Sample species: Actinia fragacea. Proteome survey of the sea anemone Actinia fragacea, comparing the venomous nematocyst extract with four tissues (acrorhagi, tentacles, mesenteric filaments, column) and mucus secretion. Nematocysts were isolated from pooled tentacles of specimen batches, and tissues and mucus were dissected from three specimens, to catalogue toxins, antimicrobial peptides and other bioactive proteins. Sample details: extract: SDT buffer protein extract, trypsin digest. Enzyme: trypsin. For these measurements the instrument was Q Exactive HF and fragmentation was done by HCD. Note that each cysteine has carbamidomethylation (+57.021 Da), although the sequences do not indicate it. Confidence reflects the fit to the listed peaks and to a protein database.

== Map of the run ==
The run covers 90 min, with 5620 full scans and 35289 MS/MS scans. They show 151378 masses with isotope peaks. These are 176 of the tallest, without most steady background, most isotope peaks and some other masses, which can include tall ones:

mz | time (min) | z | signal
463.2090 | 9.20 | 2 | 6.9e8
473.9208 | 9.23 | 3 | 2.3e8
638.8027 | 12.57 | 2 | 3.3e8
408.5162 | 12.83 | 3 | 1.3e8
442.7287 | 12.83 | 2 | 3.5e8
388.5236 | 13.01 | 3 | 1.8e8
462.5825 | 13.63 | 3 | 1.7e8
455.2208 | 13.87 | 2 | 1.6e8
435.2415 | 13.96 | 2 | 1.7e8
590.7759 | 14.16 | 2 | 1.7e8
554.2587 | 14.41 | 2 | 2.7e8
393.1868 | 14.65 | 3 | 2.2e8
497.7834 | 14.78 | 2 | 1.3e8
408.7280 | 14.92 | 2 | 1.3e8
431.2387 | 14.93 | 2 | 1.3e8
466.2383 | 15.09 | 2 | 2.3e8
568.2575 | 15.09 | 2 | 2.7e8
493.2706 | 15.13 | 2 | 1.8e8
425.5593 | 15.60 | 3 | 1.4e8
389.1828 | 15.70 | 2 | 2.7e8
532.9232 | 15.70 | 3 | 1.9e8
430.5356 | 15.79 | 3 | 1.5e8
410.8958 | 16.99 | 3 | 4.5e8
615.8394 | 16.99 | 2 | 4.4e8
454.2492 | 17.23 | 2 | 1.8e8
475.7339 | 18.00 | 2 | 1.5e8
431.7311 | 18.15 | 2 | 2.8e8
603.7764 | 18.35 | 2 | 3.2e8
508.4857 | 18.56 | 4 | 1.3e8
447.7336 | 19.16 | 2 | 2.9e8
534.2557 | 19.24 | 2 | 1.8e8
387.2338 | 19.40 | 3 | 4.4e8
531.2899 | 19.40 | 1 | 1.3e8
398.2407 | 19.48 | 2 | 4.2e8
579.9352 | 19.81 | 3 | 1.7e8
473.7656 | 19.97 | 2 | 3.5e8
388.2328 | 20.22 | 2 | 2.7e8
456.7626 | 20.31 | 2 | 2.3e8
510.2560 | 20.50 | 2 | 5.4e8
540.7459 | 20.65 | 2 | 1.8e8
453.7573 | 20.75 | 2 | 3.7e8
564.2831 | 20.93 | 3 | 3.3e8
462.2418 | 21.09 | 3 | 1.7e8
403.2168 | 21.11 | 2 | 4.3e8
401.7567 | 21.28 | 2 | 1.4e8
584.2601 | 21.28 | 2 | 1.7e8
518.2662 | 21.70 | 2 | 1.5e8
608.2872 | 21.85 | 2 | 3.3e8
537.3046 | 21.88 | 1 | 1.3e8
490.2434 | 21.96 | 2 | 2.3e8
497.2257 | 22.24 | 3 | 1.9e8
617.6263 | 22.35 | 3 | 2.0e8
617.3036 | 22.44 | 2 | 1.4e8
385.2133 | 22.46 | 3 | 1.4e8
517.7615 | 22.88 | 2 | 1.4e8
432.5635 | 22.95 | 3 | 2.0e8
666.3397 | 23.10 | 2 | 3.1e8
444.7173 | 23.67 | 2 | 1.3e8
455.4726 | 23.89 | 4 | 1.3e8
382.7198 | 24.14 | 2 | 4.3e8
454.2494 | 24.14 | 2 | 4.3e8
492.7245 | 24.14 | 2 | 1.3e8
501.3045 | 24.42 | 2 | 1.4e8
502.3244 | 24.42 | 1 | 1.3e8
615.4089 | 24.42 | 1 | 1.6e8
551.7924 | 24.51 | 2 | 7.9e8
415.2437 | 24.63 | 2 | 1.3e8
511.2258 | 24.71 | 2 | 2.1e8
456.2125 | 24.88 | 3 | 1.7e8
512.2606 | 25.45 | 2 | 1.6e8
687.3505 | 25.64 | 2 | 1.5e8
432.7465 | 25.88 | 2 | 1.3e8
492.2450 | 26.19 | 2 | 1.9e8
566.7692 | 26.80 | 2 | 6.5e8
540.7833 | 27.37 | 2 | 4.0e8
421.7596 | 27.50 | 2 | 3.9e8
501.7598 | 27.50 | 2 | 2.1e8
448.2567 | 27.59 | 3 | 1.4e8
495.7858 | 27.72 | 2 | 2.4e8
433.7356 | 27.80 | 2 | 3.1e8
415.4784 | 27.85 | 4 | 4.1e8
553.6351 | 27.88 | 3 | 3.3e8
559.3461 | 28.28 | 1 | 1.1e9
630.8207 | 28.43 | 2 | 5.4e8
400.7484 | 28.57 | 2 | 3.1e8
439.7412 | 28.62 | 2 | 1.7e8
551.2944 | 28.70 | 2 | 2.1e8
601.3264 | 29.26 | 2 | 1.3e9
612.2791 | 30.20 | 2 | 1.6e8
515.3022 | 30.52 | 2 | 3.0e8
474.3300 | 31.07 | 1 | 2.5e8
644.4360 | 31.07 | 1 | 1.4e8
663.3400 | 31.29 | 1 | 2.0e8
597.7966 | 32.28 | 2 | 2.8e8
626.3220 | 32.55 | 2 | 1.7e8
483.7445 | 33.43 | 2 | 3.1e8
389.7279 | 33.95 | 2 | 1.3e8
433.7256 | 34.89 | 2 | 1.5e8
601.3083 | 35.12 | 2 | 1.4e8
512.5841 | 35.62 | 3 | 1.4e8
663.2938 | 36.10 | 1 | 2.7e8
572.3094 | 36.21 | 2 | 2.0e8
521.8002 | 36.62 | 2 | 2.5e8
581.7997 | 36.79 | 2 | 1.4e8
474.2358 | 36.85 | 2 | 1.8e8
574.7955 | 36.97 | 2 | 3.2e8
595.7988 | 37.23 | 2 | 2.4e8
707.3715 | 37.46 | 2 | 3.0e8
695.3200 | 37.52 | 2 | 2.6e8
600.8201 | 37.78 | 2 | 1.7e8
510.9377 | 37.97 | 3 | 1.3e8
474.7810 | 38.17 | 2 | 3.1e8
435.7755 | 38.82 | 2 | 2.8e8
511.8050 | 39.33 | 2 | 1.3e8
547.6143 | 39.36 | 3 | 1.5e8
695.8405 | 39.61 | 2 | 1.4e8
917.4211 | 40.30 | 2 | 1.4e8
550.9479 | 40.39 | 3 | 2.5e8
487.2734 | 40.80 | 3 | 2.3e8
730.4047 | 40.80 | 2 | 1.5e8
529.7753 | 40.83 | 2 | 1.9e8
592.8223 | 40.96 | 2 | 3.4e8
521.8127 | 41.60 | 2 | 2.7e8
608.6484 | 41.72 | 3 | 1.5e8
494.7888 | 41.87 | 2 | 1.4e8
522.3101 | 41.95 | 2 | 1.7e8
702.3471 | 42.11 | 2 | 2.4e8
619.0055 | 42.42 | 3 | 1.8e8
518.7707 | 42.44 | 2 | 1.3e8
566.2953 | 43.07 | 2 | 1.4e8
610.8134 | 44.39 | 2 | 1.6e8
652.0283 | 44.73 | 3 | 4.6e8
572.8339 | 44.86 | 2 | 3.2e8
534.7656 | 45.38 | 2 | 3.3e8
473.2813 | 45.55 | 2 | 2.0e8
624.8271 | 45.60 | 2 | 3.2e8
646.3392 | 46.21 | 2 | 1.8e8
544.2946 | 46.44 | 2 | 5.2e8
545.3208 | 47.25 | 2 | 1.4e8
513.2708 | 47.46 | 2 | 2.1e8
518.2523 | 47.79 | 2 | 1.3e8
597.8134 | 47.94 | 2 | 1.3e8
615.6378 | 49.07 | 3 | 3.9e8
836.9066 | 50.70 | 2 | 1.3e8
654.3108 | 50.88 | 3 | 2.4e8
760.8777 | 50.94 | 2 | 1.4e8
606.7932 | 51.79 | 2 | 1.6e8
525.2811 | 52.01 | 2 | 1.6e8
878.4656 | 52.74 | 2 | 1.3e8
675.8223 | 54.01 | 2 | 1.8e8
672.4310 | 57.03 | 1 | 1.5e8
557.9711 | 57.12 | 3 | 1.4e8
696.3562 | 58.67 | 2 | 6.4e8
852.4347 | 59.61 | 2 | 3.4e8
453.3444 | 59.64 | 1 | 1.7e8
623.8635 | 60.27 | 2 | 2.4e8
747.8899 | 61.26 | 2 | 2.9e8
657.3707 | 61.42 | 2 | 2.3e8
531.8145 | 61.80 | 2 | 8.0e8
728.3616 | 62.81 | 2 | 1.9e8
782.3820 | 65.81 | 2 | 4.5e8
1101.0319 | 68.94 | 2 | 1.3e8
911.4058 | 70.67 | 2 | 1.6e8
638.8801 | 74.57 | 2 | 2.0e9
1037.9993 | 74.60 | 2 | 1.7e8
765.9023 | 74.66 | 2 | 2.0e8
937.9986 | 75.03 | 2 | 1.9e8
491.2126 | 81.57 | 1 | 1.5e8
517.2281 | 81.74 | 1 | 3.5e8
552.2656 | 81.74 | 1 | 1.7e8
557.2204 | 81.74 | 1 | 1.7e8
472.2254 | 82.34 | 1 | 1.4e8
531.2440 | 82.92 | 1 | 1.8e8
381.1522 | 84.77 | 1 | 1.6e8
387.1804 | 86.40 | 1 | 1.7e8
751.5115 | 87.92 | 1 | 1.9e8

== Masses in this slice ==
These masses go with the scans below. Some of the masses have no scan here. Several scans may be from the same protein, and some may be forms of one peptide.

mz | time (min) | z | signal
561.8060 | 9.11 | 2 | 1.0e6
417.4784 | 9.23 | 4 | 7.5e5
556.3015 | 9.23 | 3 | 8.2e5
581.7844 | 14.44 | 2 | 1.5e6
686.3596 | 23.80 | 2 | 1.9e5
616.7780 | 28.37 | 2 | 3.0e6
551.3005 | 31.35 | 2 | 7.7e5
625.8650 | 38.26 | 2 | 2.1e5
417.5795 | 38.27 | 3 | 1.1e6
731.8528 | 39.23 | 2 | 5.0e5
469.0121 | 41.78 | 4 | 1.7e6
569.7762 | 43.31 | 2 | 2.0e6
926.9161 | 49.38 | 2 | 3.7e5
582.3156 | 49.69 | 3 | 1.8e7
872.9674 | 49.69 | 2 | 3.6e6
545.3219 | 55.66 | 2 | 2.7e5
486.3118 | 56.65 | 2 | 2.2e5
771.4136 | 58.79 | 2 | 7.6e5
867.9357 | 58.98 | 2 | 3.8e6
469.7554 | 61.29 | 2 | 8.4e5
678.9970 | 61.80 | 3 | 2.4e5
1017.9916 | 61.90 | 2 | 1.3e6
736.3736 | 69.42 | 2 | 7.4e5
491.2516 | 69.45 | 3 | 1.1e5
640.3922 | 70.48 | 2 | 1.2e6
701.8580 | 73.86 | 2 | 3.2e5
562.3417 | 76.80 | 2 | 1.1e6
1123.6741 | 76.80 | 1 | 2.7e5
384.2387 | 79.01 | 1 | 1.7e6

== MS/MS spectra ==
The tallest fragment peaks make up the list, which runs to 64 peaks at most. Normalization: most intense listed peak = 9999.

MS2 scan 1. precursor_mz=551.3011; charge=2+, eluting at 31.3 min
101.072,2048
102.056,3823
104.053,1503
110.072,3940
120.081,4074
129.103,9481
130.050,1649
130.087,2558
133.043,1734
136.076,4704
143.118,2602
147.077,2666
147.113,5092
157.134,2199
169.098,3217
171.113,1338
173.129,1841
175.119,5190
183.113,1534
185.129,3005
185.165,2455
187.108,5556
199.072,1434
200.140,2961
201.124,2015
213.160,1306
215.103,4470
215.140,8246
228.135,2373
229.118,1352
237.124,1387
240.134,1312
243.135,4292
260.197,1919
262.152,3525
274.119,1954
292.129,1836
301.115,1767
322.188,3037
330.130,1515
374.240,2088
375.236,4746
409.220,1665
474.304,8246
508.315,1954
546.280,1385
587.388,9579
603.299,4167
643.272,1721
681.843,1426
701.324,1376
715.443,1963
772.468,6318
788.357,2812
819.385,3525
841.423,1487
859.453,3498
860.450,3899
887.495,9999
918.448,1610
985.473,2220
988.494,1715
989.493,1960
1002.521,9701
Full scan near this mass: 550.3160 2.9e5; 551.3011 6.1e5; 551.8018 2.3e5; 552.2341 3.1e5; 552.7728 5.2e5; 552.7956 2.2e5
Marked peaks: 175.119 y1 +R | 262.152 y2 +S | 375.236 y3 +I | 474.304 y4 +V | 587.388 y5 +L | 715.443 y6 +Q | 772.468 y7 +G | 887.495 y8 +D | 1002.521 y9 +D | 215.103 b2 +VD | 330.130 b3 +D | 187.108 a2 | 301.115 int(DGQ) | 101.072 Q immonium
Call: VDDGQLVISR (firm, 99%)
Source protein: MAGUK p55 subfamily member 6-like isoform X1 (LOC116295784, A0A6P8HW41, Actinia tenebrosa)

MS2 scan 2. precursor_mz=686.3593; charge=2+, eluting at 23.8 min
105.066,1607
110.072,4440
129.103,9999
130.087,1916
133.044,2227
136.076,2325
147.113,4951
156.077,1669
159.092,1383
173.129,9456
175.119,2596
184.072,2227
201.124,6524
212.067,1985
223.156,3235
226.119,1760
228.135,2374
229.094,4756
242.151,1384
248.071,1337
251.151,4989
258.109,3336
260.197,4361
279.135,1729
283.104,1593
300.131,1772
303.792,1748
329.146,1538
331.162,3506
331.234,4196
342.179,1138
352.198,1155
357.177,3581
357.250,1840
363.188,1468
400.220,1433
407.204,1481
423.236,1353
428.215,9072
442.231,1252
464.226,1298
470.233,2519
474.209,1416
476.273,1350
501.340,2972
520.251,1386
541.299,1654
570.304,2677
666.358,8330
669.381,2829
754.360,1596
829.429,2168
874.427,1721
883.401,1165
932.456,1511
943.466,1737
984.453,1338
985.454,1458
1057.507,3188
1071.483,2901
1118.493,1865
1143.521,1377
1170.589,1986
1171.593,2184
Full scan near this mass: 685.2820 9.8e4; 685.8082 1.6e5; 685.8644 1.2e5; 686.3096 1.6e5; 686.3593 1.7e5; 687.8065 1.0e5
Marked peaks: 147.113 y1 +K | 470.233 y4 +GHE | 666.358 y6 +PV | 829.429 y7 +Y | 943.466 y8 +N | 1057.507 y9 +N | 1170.589 y10 +I | 201.124 b2 +SI | 129.103 y1-H2O | 130.087 y1-NH3 | 520.251 y9-H2O++ | 173.129 a2 | 342.179 int(INN) | 110.072 H immonium | 136.076 Y immonium | 1171.593 y10 isotope
Call: SIINNYPVGHEK isolated at M+1 (firm, 99%)
Source protein: NADH dehydrogenase [ubiquinone] flavoprotein 2, mitochondrial-like (LOC116296620, A0A6P8HZ06, Actinia tenebrosa)

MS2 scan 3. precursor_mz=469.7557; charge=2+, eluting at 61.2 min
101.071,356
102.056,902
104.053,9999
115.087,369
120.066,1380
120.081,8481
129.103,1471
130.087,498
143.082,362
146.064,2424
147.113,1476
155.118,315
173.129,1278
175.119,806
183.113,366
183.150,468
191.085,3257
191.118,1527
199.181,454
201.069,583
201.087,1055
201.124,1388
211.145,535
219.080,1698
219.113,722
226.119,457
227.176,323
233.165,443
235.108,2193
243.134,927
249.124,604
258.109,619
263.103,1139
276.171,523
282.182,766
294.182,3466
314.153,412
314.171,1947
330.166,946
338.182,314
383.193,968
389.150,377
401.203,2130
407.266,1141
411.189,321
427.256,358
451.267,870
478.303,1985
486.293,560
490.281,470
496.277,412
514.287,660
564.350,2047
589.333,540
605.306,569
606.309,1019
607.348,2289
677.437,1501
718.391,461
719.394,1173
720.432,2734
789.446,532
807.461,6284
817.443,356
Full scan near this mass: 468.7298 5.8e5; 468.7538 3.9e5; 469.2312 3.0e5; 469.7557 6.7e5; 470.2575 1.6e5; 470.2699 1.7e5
Marked peaks: 147.113 y1 +K | 294.182 y2 +F | 407.266 y3 +L | 478.303 y4 +A | 607.348 y5 +E | 720.432 y6 +L | 807.461 y7 +S | 219.080 b2 +MS | 129.103 y1-H2O | 130.087 y1-NH3 | 276.171 y2-H2O | 589.333 y5-H2O | 789.446 y7-H2O | 201.069 b2-H2O | 314.153 b3-H2O | 191.085 a2 | 173.129 int(SL-CO) | 183.113 int(SL-H2O) | 201.087 int(EA) | 201.124 int(SL) | 243.134 int(LE) | 314.171 int(LEA) | 330.166 int(SLE) | 401.203 int(SLEA) | 427.256 int(LEAL) | 102.056 E immonium | 104.053 M immonium | 120.081 F immonium
Call: MSLEALFK (firm, 99%)
Source protein: Coronin (LOC116293970, A0A6P8HXL0, Actinia tenebrosa)

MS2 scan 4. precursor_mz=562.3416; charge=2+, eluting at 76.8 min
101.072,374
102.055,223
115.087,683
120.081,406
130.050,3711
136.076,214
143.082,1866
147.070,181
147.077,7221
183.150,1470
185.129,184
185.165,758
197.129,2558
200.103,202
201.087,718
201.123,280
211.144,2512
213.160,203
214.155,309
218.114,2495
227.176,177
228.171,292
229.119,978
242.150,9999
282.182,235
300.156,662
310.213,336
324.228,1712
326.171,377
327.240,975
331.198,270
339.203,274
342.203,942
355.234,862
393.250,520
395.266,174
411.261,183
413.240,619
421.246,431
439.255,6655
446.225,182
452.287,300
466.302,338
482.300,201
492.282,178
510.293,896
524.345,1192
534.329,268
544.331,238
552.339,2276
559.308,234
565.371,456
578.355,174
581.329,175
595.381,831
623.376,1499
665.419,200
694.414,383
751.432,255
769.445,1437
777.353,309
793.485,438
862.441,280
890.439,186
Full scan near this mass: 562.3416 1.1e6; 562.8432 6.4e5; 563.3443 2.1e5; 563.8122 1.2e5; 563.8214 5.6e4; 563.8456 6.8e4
Marked peaks: 147.077 y1 +Q | 218.114 y2 +A | 331.198 y3 +L | 446.225 y4 +D | 559.308 y5 +L | 769.445 y7 +PL | 143.082 b2 +AA | 242.150 b3 +V | 355.234 b4 +I | 452.287 b5 +P | 565.371 b6 +L | 793.485 b8 +LD | 130.050 y1-NH3 | 200.103 y2-H2O | 201.087 y2-NH3 | 751.432 y7-H2O | 115.087 a2 | 214.155 a3 | 327.240 a4 | 183.150 int(IP-CO) | 185.129 int(LA) | 185.165 int(VI-CO) | 201.123 int(LD-CO) | 211.144 int(IP) | 213.160 int(VI) | 227.176 int(LL) | 229.119 int(LD) | 300.156 int(DLA) | 310.213 int(VIP) | 324.228 int(IPL) | 342.203 int(LLD) | 413.240 int(LDLA) | 439.255 int(PLLD) | 552.339 int(PLLDL) | 623.376 int(PLLDLA) | 101.072 Q immonium
Call: AAVIPLLDLAQ (firm, 99%)
Source protein: NADH dehydrogenase [ubiquinone] flavoprotein 2, mitochondrial-like (LOC116296620, A0A6P8HZ06, Actinia tenebrosa)

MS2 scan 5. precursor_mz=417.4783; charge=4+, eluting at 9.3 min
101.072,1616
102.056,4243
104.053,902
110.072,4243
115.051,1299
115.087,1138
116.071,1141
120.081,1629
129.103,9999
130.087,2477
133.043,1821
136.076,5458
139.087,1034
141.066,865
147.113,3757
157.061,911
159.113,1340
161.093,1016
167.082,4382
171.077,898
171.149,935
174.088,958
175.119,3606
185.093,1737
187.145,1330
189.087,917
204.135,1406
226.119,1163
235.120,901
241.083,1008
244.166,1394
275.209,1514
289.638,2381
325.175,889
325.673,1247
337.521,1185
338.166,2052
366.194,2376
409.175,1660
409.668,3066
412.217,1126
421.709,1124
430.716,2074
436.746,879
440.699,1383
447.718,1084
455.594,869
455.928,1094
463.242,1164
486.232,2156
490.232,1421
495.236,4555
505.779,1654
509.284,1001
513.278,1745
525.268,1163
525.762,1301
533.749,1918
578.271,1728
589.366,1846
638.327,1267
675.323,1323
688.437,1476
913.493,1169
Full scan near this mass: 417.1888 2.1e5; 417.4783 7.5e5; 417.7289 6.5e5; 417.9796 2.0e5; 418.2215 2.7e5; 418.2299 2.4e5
Marked peaks: 147.113 y1 +K | 275.209 y2 +K | 159.113 y4+++ +TV | 589.366 y5 +N | 688.437 y6 +V | 455.594 y12+++ | 440.699 b8++ | 490.232 b9++ +V | 129.103 y1-H2O | 130.087 y1-NH3 | 174.088 a2 | 101.072 Q immonium | 110.072 H immonium | 455.928 y12+++ isotope
Call: NSTPQTHNVVNTVKK (firm, 99%)
Source protein: Pyruvate dehydrogenase E1 component subunit beta (LOC116303270, A0A6P8IP33, Actinia tenebrosa)

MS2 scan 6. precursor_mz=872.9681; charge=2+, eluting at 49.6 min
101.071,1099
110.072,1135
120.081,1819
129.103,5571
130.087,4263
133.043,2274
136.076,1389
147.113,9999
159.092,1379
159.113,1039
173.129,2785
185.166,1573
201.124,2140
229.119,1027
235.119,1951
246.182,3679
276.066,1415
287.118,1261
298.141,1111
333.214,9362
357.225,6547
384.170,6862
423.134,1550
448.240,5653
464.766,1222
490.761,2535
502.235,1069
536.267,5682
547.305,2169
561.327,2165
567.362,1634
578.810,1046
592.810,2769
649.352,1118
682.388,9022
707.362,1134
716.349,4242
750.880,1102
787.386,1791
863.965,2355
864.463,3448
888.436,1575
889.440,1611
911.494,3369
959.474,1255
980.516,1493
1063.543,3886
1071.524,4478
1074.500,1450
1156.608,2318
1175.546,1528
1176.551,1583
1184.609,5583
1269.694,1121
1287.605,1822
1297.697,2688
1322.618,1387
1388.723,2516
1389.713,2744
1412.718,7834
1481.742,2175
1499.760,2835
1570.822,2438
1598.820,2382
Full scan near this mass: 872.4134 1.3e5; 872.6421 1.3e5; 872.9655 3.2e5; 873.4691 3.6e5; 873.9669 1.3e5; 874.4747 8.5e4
Marked peaks: 147.113 y1 +K | 246.182 y2 +V | 333.214 y3 +S | 448.240 y4 +D | 561.327 y5 +I | 1063.543 y9 | 1388.723 y12 +PLD | 201.124 b2 +SI | 357.225 b3 +R | 567.362 b5 +PL | 682.388 b6 +D | 911.494 b8 +TQ | 1071.524 b9 +C | 536.267 b9++ | 1184.609 b10 +I | 592.810 b10++ | 1297.697 b11 +I | 649.352 b11++ | 1412.718 b12 +D | 1499.760 b13 +S | 1598.820 b14 +V | 129.103 y1-H2O | 130.087 y1-NH3 | 1481.742 b13-H2O | 173.129 a2 | 1156.608 a10 | 1269.694 a11 | 1570.822 a14 | 863.965 prec-H2O++ | 229.119 int(LD) | 502.235 int(CIID) | 101.071 Q immonium | 133.043 C(cam) immonium | 864.463 prec-H2O++ isotope
Call: SIRPLDTQCIIDSVK (firm, 99%)
Source protein: Pyruvate dehydrogenase E1 component subunit beta (LOC116303270, A0A6P8IP33, Actinia tenebrosa)

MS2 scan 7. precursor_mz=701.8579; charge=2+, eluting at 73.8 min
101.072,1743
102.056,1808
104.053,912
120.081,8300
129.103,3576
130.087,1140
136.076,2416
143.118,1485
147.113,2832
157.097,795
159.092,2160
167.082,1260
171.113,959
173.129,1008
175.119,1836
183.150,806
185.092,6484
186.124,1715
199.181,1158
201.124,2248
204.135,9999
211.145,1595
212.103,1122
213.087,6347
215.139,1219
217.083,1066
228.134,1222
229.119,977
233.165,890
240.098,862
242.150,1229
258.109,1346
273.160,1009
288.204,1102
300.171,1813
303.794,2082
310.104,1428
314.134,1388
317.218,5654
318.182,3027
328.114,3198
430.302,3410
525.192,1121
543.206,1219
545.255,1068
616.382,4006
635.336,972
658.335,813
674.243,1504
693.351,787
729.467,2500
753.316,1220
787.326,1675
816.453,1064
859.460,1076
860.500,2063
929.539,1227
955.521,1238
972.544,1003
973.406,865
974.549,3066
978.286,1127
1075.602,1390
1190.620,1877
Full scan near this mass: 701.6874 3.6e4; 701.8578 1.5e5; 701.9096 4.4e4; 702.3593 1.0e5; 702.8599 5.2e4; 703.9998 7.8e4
Marked peaks: 147.113 y1 +K | 204.135 y2 +G | 317.218 y3 +I | 430.302 y4 +L | 616.382 y5 +W | 729.467 y6 +I | 860.500 y7 +M | 974.549 y8 +N | 1075.602 y9 +T | 1190.620 y10 +D | 213.087 b2 +DP | 328.114 b3 +D | 543.206 b5 +TN | 674.243 b6 +M | 787.326 b7 +I | 973.406 b8 +W | 129.103 y1-H2O | 130.087 y1-NH3 | 186.124 y2-H2O | 635.336 y11-H2O++ | 310.104 b3-H2O | 525.192 b5-H2O | 185.092 a2 | 143.118 int(IG-CO) | 171.113 int(IG) | 217.083 int(DT) | 300.171 int(IW) | 314.134 int(PDT) | 545.255 int(NMIW) | 104.053 M immonium | 159.092 W immonium
Call: DPDTNMIWLIGK (firm, 99%)
Source protein: Coronin (LOC116293970, A0A6P8HXL0, Actinia tenebrosa)

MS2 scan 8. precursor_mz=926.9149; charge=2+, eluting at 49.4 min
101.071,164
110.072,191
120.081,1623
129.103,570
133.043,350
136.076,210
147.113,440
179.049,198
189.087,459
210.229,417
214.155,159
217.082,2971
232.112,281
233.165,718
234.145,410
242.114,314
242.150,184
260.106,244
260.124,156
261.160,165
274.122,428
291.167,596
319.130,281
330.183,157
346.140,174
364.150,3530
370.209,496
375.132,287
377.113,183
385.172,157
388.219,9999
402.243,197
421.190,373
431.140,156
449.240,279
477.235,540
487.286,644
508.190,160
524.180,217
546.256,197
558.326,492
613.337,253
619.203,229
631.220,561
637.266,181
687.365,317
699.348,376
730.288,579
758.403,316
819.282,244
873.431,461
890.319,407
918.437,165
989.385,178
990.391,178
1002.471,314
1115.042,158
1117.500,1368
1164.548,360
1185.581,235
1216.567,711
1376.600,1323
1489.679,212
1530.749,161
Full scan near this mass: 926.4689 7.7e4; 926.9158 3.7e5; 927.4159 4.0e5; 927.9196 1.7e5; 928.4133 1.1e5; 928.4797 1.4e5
Marked peaks: 147.113 y1 +K | 234.145 y2 +S | 291.167 y3 +G | 388.219 y4 +P | 487.286 y5 +V | 558.326 y6 +A | 687.365 y7 +E | 758.403 y8 +A | 873.431 y9 +D | 1002.471 y10 +E | 1117.500 y11 +D | 1216.567 y12 +V | 1376.600 y13 +C | 1489.679 y14 +I | 217.082 b2 +SE | 364.150 b3 +F | 477.235 b4 +I | 637.266 b5 +C | 129.103 y1-H2O | 370.209 y4-H2O | 346.140 b3-H2O | 189.087 a2 | 449.240 a4 | 232.112 int(CV-CO) | 233.165 int(FI-CO) | 242.114 int(PGS) | 260.106 int(CV) | 261.160 int(FI) | 274.122 int(IC) | 375.132 int(CVD) | 421.190 int(FIC) | 431.140 int(DEDA) | 120.081 F immonium | 133.043 C(cam) immonium
Call: SEFICVDEDAEAVPGSK (good, 90%)
Source protein: Short-chain collagen C4-like (LOC116304598, A0A6P8ISP9, Actinia tenebrosa)

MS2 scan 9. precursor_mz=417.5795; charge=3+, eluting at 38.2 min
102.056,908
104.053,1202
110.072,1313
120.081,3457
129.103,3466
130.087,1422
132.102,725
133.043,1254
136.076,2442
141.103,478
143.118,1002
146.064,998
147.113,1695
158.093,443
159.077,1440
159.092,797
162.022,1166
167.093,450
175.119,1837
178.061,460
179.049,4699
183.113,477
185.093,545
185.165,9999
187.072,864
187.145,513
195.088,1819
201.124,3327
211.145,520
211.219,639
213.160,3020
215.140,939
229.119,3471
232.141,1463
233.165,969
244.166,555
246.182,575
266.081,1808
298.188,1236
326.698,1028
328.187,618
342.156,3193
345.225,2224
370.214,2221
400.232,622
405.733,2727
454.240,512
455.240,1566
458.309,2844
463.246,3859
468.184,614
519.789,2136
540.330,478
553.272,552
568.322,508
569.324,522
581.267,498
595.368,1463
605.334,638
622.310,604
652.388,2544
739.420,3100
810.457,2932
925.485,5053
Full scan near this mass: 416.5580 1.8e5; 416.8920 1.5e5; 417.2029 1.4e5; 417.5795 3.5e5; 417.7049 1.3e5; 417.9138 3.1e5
Marked peaks: 175.119 y1 +R | 232.141 y2 +G | 345.225 y3 +L | 458.309 y4 +L | 595.368 y5 +H | 298.188 y5++ | 652.388 y6 +G | 326.698 y6++ | 739.420 y7 +S | 370.214 y7++ | 810.457 y8 +A | 405.733 y8++ | 925.485 y9 +D | 463.246 y9++ | 519.789 y10++ +I | 569.324 y11++ +V | 213.160 b2 +IV | 158.093 y1-NH3 | 454.240 y9-H2O++ | 185.165 a2 | 159.077 int(AS) | 167.093 int(GH-CO) | 187.072 int(DA) | 195.088 int(GH) | 201.124 int(ID-CO) | 229.119 int(ID) | 328.187 int(VID) | 110.072 H immonium
Call: IVIDASGHLLGR (firm, 99%)
Source protein: Large ribosomal subunit protein uL13 (LOC116306645, A0A6P8IZI8, Actinia tenebrosa)

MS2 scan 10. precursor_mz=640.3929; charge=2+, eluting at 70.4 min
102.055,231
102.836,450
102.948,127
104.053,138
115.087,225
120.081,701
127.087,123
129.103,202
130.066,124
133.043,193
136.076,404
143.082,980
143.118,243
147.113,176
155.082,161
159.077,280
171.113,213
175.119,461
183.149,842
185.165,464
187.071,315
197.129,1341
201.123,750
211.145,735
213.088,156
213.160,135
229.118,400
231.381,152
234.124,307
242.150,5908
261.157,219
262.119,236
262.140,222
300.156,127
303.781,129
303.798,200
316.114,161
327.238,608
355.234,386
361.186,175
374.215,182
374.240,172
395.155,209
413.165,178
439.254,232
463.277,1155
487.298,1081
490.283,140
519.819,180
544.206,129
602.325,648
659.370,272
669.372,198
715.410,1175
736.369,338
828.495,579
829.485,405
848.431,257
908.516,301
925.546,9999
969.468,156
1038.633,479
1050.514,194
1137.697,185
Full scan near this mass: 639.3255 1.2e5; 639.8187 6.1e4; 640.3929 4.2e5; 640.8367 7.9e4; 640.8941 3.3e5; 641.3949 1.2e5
Compared with scan 4, this peptide measures about 156.10 Da heavier. Shared peaks include that scan's b2, b3 and b4. Shifted by that mass: that scan's y2 to 374.215 (y3 here), y3 to 487.298 (y4 here), y4 to 602.325 (y5 here), y5 to 715.410 (y6 here), y7 to 925.546 (y8 here).
Marked peaks: 175.119 y1 +R | 374.215 y3 +AQ | 487.298 y4 +L | 602.325 y5 +D | 715.410 y6 +L | 828.495 y7 +L | 925.546 y8 +P | 463.277 y8++ | 1038.633 y9 +I | 519.819 y9++ | 1137.697 y10 +V | 143.082 b2 +AA | 242.150 b3 +V | 355.234 b4 +I | 908.516 y8-NH3 | 115.087 a2 | 327.238 a4 | 143.118 int(AV-CO) | 171.113 int(AV) | 183.149 int(IP-CO) | 185.165 int(VI-CO) | 201.123 int(LD-CO) | 211.145 int(IP) | 213.160 int(VI) | 229.118 int(LD) | 300.156 int(DLA) | 439.254 int(PLLD)
Call: AAVIPLLDLAQR (firm, 99%)
Source protein: NADH dehydrogenase [ubiquinone] flavoprotein 2, mitochondrial-like (LOC116296620, A0A6P8HZ06, Actinia tenebrosa)

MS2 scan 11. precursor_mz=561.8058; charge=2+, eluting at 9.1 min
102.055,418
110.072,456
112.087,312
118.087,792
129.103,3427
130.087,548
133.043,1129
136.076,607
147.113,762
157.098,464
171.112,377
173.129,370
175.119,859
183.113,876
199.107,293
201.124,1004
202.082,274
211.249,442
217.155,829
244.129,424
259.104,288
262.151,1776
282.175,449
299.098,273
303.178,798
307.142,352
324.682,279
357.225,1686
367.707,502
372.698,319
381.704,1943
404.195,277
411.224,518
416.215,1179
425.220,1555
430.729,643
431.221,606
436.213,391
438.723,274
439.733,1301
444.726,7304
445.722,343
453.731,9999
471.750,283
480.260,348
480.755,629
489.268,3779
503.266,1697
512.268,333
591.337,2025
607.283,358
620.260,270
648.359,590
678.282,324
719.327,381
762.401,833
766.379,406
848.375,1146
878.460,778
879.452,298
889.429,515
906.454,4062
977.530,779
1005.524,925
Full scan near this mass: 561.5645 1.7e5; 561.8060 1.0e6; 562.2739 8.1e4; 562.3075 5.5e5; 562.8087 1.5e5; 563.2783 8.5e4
Marked peaks: 118.087 y1 +V | 217.155 y2 +V | 766.379 y8 | 512.268 y10++ +TR | 201.124 b2 +VT | 357.225 b3 +R | 591.337 b5 +PH | 648.359 b6 +G | 324.682 b6++ | 762.401 b7 +N | 381.704 b7++ | 425.220 b8++ +S | 906.454 b9 +G | 453.731 b9++ | 1005.524 b10 +V | 503.266 b10++ | 183.113 b2-H2O | 372.698 b7-H2O++ | 416.215 b8-H2O++ | 889.429 b9-NH3 | 444.726 b9-H2O++ | 173.129 a2 | 878.460 a9 | 977.530 a10 | 129.103 int(GV-CO) | 157.098 int(GV) | 202.082 int(NS) | 244.129 int(SGV) | 259.104 int(GNS) | 110.072 H immonium | 112.087 R-NH3 immonium
Call: VTRPHGNSGVV (firm, 99%)
Source protein: Large ribosomal subunit protein eL33 (LOC116289970, A0A6P8HJL8, Actinia tenebrosa)

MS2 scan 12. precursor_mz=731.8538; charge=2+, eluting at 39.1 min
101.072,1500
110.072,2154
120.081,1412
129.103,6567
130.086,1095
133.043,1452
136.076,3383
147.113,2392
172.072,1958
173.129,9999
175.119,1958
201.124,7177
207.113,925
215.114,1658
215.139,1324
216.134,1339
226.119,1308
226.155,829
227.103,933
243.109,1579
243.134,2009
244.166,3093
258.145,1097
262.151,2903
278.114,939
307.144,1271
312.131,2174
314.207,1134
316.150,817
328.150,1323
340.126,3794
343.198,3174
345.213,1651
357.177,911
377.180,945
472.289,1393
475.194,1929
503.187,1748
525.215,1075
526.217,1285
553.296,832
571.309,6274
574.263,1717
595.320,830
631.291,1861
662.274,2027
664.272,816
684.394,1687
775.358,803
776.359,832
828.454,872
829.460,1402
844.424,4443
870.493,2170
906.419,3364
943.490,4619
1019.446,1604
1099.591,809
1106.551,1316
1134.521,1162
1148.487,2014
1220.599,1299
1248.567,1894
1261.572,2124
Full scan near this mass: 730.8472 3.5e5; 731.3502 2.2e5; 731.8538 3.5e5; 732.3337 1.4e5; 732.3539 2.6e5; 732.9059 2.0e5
Marked peaks: 147.113 y1 +K | 244.166 y2 +P | 345.213 y3 +T | 571.309 y5 +PE | 684.394 y6 +L | 844.424 y7 +C | 943.490 y8 +V | 1106.551 y9 +Y | 1220.599 y10 +N | 172.072 b3 +GGG | 243.109 b4 +A | 129.103 y1-H2O | 130.086 y1-NH3 | 226.155 y2-H2O | 553.296 y5-H2O | 340.126 b5-NH3 | 503.187 b6-NH3 | 215.114 a4 | 328.150 int(PET) | 377.180 int(NYV) | 133.043 C(cam) immonium | 136.076 Y immonium
Call: GGGANYVCLPETPK (firm, 99%)
Source protein: a variant or close relative of Short-chain collagen C4-like (LOC116304598, A0A6P8ISP9, Actinia tenebrosa)

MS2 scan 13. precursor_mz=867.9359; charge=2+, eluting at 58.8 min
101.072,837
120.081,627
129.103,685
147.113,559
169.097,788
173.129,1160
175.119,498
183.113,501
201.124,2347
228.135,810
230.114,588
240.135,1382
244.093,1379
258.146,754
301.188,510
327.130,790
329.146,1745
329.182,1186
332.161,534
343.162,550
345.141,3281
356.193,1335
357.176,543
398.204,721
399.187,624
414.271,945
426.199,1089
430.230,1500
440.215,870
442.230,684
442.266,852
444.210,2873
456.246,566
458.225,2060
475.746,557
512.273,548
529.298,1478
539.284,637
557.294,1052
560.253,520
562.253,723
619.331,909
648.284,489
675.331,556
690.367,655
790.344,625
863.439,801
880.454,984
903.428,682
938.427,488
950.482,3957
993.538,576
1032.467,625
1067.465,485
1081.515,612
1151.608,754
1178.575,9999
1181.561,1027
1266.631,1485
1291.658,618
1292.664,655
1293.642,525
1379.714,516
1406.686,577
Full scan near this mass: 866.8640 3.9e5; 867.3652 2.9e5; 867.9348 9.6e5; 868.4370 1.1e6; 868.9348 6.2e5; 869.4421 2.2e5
Marked peaks: 147.113 y1 +K | 619.331 y5 | 690.367 y6 +A | 950.482 y8 +PY | 475.746 y8++ | 1081.515 y9 +M | 1178.575 y10 +P | 1291.658 y11 +I | 1406.686 y12 +D | 201.124 b2 +VT | 258.146 b3 +G | 329.182 b4 +A | 444.210 b5 +D | 557.294 b6 +I | 129.103 y1-H2O | 183.113 b2-H2O | 240.135 b3-H2O | 426.199 b5-H2O | 539.284 b6-H2O | 173.129 a2 | 301.188 a4 | 529.298 a6 | 230.114 int(TGA) | 244.093 int(GAD) | 332.161 int(PYA) | 345.141 int(TGAD) | 357.176 int(GADI) | 560.253 int(PMPYA) | 562.253 int(PYATE) | 675.331 int(PYATEL) | 1292.664 y11 isotope
Call: VTGADIPMPYATELEK (firm, 99%)
Source protein: Pyruvate dehydrogenase E1 component subunit beta (LOC116303270, A0A6P8IP33, Actinia tenebrosa)

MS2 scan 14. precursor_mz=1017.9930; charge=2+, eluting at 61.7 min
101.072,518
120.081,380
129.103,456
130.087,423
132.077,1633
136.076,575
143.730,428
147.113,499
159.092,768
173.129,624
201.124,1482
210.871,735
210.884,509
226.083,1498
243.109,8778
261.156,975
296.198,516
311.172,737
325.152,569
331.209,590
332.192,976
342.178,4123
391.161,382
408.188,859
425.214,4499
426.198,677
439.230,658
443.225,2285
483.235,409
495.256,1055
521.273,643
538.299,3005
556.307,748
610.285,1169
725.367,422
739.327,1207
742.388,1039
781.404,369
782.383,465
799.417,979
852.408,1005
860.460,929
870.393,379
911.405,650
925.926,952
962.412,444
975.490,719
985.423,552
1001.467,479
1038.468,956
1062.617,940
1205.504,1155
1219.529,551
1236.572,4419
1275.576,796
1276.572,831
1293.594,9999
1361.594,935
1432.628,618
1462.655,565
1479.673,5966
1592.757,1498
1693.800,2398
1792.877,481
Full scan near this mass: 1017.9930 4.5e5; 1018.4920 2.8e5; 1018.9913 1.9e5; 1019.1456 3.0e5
Marked peaks: 147.113 y1 +K | 261.156 y2 +N | 332.192 y3 +A | 495.256 y4 +Y | 610.285 y5 +D | 739.327 y6 +E | 852.408 y7 +I | 1038.468 y9 +GE | 1236.572 y11 +PT | 1293.594 y12 +G | 1479.673 y13 +W | 1592.757 y14 +L | 1693.800 y15 +T | 1792.877 y16 +V | 243.109 b2 +NQ | 342.178 b3 +V | 443.225 b4 +T | 556.307 b5 +L | 742.388 b6 +W | 799.417 b7 +G | 129.103 y1-H2O | 130.087 y1-NH3 | 1275.576 y12-H2O | 1276.572 y12-NH3 | 1462.655 y13-NH3 | 226.083 b2-NH3 | 325.152 b3-NH3 | 425.214 b4-H2O | 426.198 b4-NH3 | 538.299 b5-H2O | 725.367 b6-NH3 | 781.404 b7-H2O | 782.383 b7-NH3 | 173.129 int(VT-CO) | 201.124 int(VT) | 101.072 Q immonium | 136.076 Y immonium | 159.092 W immonium
Call: NQVTLWGPTGEIEDYANK (firm, 99%)
Source protein: Alpha-N-acetylglucosaminidase (LOC116304740, A0A6P8IWN3, Actinia tenebrosa)

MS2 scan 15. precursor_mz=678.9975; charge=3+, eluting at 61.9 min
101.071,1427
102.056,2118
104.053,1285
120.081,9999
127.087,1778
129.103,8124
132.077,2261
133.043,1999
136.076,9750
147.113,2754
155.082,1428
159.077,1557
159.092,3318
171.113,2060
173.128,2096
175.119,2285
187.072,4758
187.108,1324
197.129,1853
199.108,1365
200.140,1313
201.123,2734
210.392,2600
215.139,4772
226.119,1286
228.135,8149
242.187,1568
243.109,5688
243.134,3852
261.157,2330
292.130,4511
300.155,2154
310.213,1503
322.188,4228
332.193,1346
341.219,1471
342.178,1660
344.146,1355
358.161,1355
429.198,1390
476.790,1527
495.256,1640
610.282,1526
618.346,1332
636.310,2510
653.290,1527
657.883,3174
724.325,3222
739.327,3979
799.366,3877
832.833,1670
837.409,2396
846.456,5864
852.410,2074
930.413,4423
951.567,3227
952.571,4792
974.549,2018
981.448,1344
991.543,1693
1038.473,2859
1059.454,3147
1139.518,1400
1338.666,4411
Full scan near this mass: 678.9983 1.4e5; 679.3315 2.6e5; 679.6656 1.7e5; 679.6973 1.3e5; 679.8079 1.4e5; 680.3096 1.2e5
The same neutral mass as scan 14, in a different charge state and at about the same time. Shared peaks include that scan's y1, y2, y3, y4, y5, y6, y7 and y9.
Marked peaks: 147.113 y1 +K | 261.157 y2 +N | 332.193 y3 +A | 495.256 y4 +Y | 610.282 y5 +D | 739.327 y6 +E | 852.410 y7 +I | 981.448 y8 +E | 1038.473 y9 +G | 1139.518 y10 +T | 243.109 b2 +NQ | 342.178 b3 +V | 129.103 y1-H2O | 300.155 int(GEI) | 358.161 int(IED) | 429.198 int(GEIE) | 101.071 Q immonium | 102.056 E immonium | 136.076 Y immonium | 159.092 W immonium
Call: NQVTLWGPTGEIEDYANK (firm, 99%)
Source protein: Alpha-N-acetylglucosaminidase (LOC116304740, A0A6P8IWN3, Actinia tenebrosa)

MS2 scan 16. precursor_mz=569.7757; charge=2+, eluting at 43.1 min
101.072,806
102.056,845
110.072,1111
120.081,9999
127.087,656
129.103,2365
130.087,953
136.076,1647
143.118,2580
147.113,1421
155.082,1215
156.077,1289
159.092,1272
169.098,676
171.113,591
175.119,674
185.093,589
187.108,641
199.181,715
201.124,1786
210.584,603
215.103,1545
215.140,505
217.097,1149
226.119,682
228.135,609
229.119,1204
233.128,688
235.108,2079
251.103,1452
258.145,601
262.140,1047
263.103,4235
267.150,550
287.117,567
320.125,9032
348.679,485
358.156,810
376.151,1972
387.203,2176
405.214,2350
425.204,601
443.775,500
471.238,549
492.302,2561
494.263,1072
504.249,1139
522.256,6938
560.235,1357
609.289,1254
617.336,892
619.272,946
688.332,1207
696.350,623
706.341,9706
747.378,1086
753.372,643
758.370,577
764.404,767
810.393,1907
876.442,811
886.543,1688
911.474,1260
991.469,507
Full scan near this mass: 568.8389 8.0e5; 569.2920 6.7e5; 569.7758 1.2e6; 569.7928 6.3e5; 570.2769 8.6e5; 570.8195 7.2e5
Marked peaks: 147.113 y1 +K | 262.140 y2 +D | 425.204 y3 +Y | 522.256 y4 +P | 609.289 y5 +S | 706.341 y6 +P | 876.442 y8 +GI | 991.469 y9 +D | 263.103 b2 +FD | 320.125 b3 +G | 129.103 y1-H2O | 130.087 y1-NH3 | 504.249 y4-H2O | 688.332 y6-H2O | 235.108 a2 | 143.118 int(GI-CO) | 171.113 int(GI) | 185.093 int(PS) | 376.151 int(PYD) | 560.235 int(PSPYD) | 120.081 F immonium | 136.076 Y immonium
Call: FDGIPSPYDK (firm, 99%)
Source protein: Large ribosomal subunit protein uL13 (LOC116306645, A0A6P8IZI8, Actinia tenebrosa)

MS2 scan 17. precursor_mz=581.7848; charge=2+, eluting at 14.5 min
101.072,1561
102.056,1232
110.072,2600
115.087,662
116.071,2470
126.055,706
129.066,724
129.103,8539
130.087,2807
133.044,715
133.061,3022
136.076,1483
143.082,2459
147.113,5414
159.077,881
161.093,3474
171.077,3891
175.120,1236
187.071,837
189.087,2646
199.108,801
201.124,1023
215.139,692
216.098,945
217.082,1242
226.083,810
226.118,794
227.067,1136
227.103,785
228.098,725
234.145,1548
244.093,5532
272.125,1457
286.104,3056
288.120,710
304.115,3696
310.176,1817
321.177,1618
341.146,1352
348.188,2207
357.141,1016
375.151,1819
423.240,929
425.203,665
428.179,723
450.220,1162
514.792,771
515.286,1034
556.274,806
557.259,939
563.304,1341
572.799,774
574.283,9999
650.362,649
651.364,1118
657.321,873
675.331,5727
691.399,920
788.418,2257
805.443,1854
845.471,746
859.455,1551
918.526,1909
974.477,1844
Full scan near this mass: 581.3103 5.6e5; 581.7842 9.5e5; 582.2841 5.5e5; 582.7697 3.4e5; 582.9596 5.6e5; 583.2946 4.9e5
Marked peaks: 147.113 y1 +K | 234.145 y2 +S | 348.188 y3 +N | 574.283 y5 +PE | 675.331 y6 +T | 788.418 y7 +L | 859.455 y8 +A | 974.477 y9 +D | 189.087 b2 +ST | 304.115 b3 +D | 375.151 b4 +A | 129.103 y1-H2O | 130.087 y1-NH3 | 556.274 y5-H2O | 557.259 y5-NH3 | 657.321 y6-H2O | 171.077 b2-H2O | 286.104 b3-H2O | 357.141 b4-H2O | 161.093 a2 | 159.077 int(DA-CO) | 187.071 int(DA) | 199.108 int(TP) | 215.139 int(LT) | 216.098 int(EN-CO) | 217.082 int(TD) | 226.083 int(EN-H2O) | 227.103 int(PE) | 244.093 int(EN) | 288.120 int(TDA) | 341.146 int(PEN) | 428.179 int(PENS) | 102.056 E immonium
Call: STDALTPENSK (firm, 99%)
Source protein: Transporter (LOC116286878, A0A6P8GYN5, Actinia tenebrosa)

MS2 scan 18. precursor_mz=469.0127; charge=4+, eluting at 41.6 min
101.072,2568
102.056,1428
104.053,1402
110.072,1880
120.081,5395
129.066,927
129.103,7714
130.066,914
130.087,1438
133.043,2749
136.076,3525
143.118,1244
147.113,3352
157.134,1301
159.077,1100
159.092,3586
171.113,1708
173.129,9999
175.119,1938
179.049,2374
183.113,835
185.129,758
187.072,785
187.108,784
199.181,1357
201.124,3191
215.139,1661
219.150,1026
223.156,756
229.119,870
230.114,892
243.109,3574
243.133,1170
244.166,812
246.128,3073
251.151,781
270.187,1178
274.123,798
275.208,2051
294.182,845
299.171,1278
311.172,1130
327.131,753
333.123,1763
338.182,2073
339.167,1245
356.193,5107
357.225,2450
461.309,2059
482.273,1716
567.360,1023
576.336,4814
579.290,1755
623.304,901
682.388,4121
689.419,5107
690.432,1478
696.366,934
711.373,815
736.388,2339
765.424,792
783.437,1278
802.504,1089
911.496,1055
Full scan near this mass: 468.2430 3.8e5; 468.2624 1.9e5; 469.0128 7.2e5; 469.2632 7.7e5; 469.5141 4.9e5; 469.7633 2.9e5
Relative to scan 6, the neutral mass is about 128.10 Da heavier. The peaks in common include that scan's b2, b3, b5, b6, b8 and y1. Shifted by that mass: that scan's y3 to 461.309 (y4 here), y4 to 576.336 (y5 here), y5 to 689.419 (y6 here).
Marked peaks: 147.113 y1 +K | 275.208 y2 +K | 461.309 y4 +SV | 576.336 y5 +D | 689.419 y6 +I | 802.504 y7 +I | 201.124 b2 +SI | 357.225 b3 +R | 567.360 b5 +PL | 682.388 b6 +D | 783.437 b7 +T | 911.496 b8 +Q | 129.103 y1-H2O | 130.087 y1-NH3 | 183.113 b2-H2O | 765.424 b7-H2O | 173.129 a2 | 482.273 int(RPLD) | 101.072 Q immonium | 133.043 C(cam) immonium
Call: SIRPLDTQCIIDSVKK (firm, 99%)
Source protein: Pyruvate dehydrogenase E1 component subunit beta (LOC116303270, A0A6P8IP33, Actinia tenebrosa)

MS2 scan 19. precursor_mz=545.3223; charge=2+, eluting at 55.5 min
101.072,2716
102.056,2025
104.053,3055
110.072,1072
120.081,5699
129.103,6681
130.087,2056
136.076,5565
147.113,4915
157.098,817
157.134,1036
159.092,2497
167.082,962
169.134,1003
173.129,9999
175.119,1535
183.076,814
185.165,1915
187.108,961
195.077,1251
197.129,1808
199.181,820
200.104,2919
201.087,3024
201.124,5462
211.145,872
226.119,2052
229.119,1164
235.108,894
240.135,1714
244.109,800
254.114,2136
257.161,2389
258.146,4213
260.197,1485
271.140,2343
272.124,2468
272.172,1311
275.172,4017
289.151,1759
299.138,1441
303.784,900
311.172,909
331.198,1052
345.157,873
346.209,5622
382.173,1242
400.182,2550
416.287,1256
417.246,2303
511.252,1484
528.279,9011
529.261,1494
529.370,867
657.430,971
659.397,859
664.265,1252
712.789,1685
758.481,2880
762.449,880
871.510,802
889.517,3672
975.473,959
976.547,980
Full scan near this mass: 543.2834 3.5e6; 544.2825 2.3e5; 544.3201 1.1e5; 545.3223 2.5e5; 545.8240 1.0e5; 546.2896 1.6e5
Marked peaks: 147.113 y1 +K | 260.197 y2 +L | 416.287 y4 +GV | 529.370 y5 +L | 657.430 y6 +Q | 758.481 y7 +T | 889.517 y8 +M | 201.124 b2 +SL | 129.103 y1-H2O | 130.087 y1-NH3 | 871.510 y8-H2O | 173.129 a2 | 101.072 Q immonium | 104.053 M immonium
Call: SLMTQLGVLK (firm, 99%)
Source protein: Uncharacterized methyltransferase C25B8.09-like (LOC116289902, A0A6P8HJD3, Actinia tenebrosa)

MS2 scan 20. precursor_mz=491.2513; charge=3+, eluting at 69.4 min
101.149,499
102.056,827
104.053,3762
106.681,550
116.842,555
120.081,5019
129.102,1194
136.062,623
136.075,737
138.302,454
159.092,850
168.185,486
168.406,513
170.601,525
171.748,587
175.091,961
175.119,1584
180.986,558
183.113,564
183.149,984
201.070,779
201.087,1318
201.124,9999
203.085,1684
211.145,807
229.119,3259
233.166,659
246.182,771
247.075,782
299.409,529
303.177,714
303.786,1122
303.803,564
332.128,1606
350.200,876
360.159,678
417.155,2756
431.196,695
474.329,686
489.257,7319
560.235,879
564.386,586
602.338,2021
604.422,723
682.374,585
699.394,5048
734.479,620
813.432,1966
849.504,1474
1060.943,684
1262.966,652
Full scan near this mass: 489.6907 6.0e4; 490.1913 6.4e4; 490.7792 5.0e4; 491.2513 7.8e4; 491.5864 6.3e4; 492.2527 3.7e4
Marked peaks: 175.119 y1 +R | 303.177 y2 +Q | 489.257 y3 +W | 602.338 y4 +I | 699.394 y5 +P | 350.200 y5++ | 813.432 y6 +N | 229.119 b2 +DL | 360.159 b3 +M | 431.196 b4 +A | 560.235 b5 +E | 201.124 a2 | 175.091 int(MA-CO) | 183.149 int(PI-CO) | 201.087 int(AE) | 203.085 int(MA) | 211.145 int(PI) | 332.128 int(MAE) | 102.056 E immonium | 104.053 M immonium | 159.092 W immonium
Call: DLMAEVNPIWQR (firm, 99%)
Source protein: Alpha-N-acetylglucosaminidase (LOC116304740, A0A6P8IWN3, Actinia tenebrosa)

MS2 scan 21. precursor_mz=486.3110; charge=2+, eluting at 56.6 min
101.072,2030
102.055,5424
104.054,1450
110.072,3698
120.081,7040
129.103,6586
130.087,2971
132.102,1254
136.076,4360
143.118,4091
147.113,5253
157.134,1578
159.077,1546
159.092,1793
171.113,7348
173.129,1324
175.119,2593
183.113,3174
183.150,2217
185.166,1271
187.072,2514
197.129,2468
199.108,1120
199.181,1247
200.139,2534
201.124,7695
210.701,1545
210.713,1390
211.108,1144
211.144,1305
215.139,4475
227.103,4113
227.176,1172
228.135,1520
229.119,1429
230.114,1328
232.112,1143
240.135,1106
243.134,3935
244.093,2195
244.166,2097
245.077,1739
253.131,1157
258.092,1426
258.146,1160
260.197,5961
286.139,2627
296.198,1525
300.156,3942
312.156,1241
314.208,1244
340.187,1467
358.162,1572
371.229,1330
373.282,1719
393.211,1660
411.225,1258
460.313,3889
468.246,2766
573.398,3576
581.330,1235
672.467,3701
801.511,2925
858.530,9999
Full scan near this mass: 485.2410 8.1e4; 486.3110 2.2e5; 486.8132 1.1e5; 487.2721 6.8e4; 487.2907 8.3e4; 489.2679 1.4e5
Marked peaks: 147.113 y1 +K | 260.197 y2 +L | 373.282 y3 +I | 460.313 y4 +S | 573.398 y5 +L | 672.467 y6 +V | 801.511 y7 +E | 858.530 y8 +G | 171.113 b2 +LG | 300.156 b3 +E | 129.103 y1-H2O | 130.087 y1-NH3 | 581.330 b6-H2O | 143.118 a2 | 286.139 int(GEV) | 296.198 int(LSI-H2O) | 314.208 int(LSI) | 102.055 E immonium
Call: LGEVLSILK (firm, 99%)
Source protein: Uncharacterized protein LOC116301685 isoform X1 (LOC116301685, A0A6P8IID6, Actinia tenebrosa)

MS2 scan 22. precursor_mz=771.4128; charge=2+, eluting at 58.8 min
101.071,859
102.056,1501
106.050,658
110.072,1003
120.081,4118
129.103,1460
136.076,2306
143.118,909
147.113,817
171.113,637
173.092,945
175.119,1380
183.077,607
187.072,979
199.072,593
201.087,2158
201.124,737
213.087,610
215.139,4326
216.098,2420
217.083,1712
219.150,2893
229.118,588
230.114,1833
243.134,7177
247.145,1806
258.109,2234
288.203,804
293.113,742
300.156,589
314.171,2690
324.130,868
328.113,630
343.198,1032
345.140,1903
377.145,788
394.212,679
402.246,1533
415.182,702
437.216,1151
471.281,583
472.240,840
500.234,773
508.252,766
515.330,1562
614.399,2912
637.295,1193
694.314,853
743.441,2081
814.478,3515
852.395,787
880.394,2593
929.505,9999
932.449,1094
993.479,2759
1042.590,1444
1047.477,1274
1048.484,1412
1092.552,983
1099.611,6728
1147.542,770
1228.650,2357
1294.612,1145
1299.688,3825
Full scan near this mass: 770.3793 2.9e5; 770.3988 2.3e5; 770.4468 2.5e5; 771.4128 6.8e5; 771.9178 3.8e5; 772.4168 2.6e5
Marked peaks: 175.119 y1 +R | 288.203 y2 +L | 402.246 y3 +N | 515.330 y4 +I | 614.399 y5 +V | 743.441 y6 +E | 814.478 y7 +A | 929.505 y8 +D | 1042.590 y9 +I | 1099.611 y10 +G | 1228.650 y11 +E | 1299.688 y12 +A | 243.134 b2 +LE | 314.171 b3 +A | 500.234 b5 +EG | 215.139 a2 | 472.240 a5 | 143.118 int(GI-CO) | 171.113 int(GI) | 173.092 int(EA-CO) | 183.077 int(EA-H2O) | 187.072 int(EG) | 201.087 int(EA) | 201.124 int(ID-CO) | 229.118 int(ID) | 258.109 int(AEG) | 300.156 int(EGI) | 415.182 int(EGID) | 102.056 E immonium
Call: LEAEGIDAEVINLR (firm, 99%)
Source protein: Pyruvate dehydrogenase E1 component subunit beta (LOC116303270, A0A6P8IP33, Actinia tenebrosa)

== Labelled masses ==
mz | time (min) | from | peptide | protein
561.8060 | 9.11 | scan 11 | VTRPHGNSGVV | Large ribosomal subunit protein eL33 (A0A6P8HJL8)
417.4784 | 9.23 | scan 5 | NSTPQTHNVVNTVKK | Pyruvate dehydrogenase E1 component subunit beta (A0A6P8IP33)
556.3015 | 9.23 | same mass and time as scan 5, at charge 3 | NSTPQTHNVVNTVKK | Pyruvate dehydrogenase E1 component subunit beta (A0A6P8IP33)
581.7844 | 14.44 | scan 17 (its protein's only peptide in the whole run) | STDALTPENSK | Transporter (A0A6P8GYN5) (rests on one peptide)
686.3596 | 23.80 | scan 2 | SIINNYPVGHEK isolated at M+1 | NADH dehydrogenase [ubiquinone] flavoprotein 2, mitochondrial-like (A0A6P8HZ06)
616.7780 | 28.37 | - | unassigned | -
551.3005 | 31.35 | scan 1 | VDDGQLVISR | MAGUK p55 subfamily member 6-like isoform X1 (A0A6P8HW41)
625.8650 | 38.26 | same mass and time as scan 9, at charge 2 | IVIDASGHLLGR | Large ribosomal subunit protein uL13 (A0A6P8IZI8)
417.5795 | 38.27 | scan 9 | IVIDASGHLLGR | Large ribosomal subunit protein uL13 (A0A6P8IZI8)
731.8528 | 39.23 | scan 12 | GGGANYVCLPETPK | a variant or close relative of Short-chain collagen C4-like (A0A6P8ISP9)
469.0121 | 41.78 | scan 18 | SIRPLDTQCIIDSVKK | Pyruvate dehydrogenase E1 component subunit beta (A0A6P8IP33)
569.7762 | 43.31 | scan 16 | FDGIPSPYDK | Large ribosomal subunit protein uL13 (A0A6P8IZI8)
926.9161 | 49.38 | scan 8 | SEFICVDEDAEAVPGSK | Short-chain collagen C4-like (A0A6P8ISP9)
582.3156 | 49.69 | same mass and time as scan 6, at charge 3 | SIRPLDTQCIIDSVK | Pyruvate dehydrogenase E1 component subunit beta (A0A6P8IP33)
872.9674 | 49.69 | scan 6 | SIRPLDTQCIIDSVK | Pyruvate dehydrogenase E1 component subunit beta (A0A6P8IP33)
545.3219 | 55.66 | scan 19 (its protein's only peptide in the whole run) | SLMTQLGVLK | Uncharacterized methyltransferase C25B8.09-like (A0A6P8HJD3) (rests on one peptide)
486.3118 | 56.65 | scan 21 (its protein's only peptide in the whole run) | LGEVLSILK | Uncharacterized protein LOC116301685 isoform X1 (A0A6P8IID6) (rests on one peptide)
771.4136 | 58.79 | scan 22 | LEAEGIDAEVINLR | Pyruvate dehydrogenase E1 component subunit beta (A0A6P8IP33)
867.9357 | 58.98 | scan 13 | VTGADIPMPYATELEK | Pyruvate dehydrogenase E1 component subunit beta (A0A6P8IP33)
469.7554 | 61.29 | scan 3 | MSLEALFK | Coronin (A0A6P8HXL0)
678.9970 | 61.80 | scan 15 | NQVTLWGPTGEIEDYANK | Alpha-N-acetylglucosaminidase (A0A6P8IWN3)
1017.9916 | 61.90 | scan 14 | NQVTLWGPTGEIEDYANK | Alpha-N-acetylglucosaminidase (A0A6P8IWN3)
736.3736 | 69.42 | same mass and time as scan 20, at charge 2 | DLMAEVNPIWQR | Alpha-N-acetylglucosaminidase (A0A6P8IWN3)
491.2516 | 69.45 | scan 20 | DLMAEVNPIWQR | Alpha-N-acetylglucosaminidase (A0A6P8IWN3)
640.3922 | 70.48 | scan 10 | AAVIPLLDLAQR | NADH dehydrogenase [ubiquinone] flavoprotein 2, mitochondrial-like (A0A6P8HZ06)
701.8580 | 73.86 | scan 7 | DPDTNMIWLIGK | Coronin (A0A6P8HXL0)
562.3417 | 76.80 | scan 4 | AAVIPLLDLAQ | NADH dehydrogenase [ubiquinone] flavoprotein 2, mitochondrial-like (A0A6P8HZ06)
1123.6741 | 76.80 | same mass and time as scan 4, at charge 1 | AAVIPLLDLAQ | NADH dehydrogenase [ubiquinone] flavoprotein 2, mitochondrial-like (A0A6P8HZ06)
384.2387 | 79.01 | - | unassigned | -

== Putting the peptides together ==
- Scans 2, 4 and 10: 3 peptides of NADH dehydrogenase [ubiquinone] flavoprotein 2, mitochondrial-like (LOC116296620, A0A6P8HZ06, Actinia tenebrosa). These scans cover residues 75-98 of its 259 residues.
- Scans 3 and 7: 2 peptides of Coronin (LOC116293970, A0A6P8HXL0, Actinia tenebrosa). These scans cover residues 271-282 and 386-393 of its 484 residues.
- Scans 5, 6, 13, 18 and 22: 5 peptides of Pyruvate dehydrogenase E1 component subunit beta (LOC116303270, A0A6P8IP33, Actinia tenebrosa). These scans cover residues 261-290 and 330-360 of its 365 residues.
- Scans 8 and 12: 2 peptides of Short-chain collagen C4-like (LOC116304598, A0A6P8ISP9, Actinia tenebrosa) or of its close relatives.
- Scans 9 and 16: 2 peptides of Large ribosomal subunit protein uL13 (LOC116306645, A0A6P8IZI8, Actinia tenebrosa). These scans cover residues 7-18 and 105-114 of its 201 residues.
- Scans 14, 15 and 20: 2 peptides of Alpha-N-acetylglucosaminidase (LOC116304740, A0A6P8IWN3, Actinia tenebrosa). These scans cover residues 404-415 and 666-683 of its 763 residues.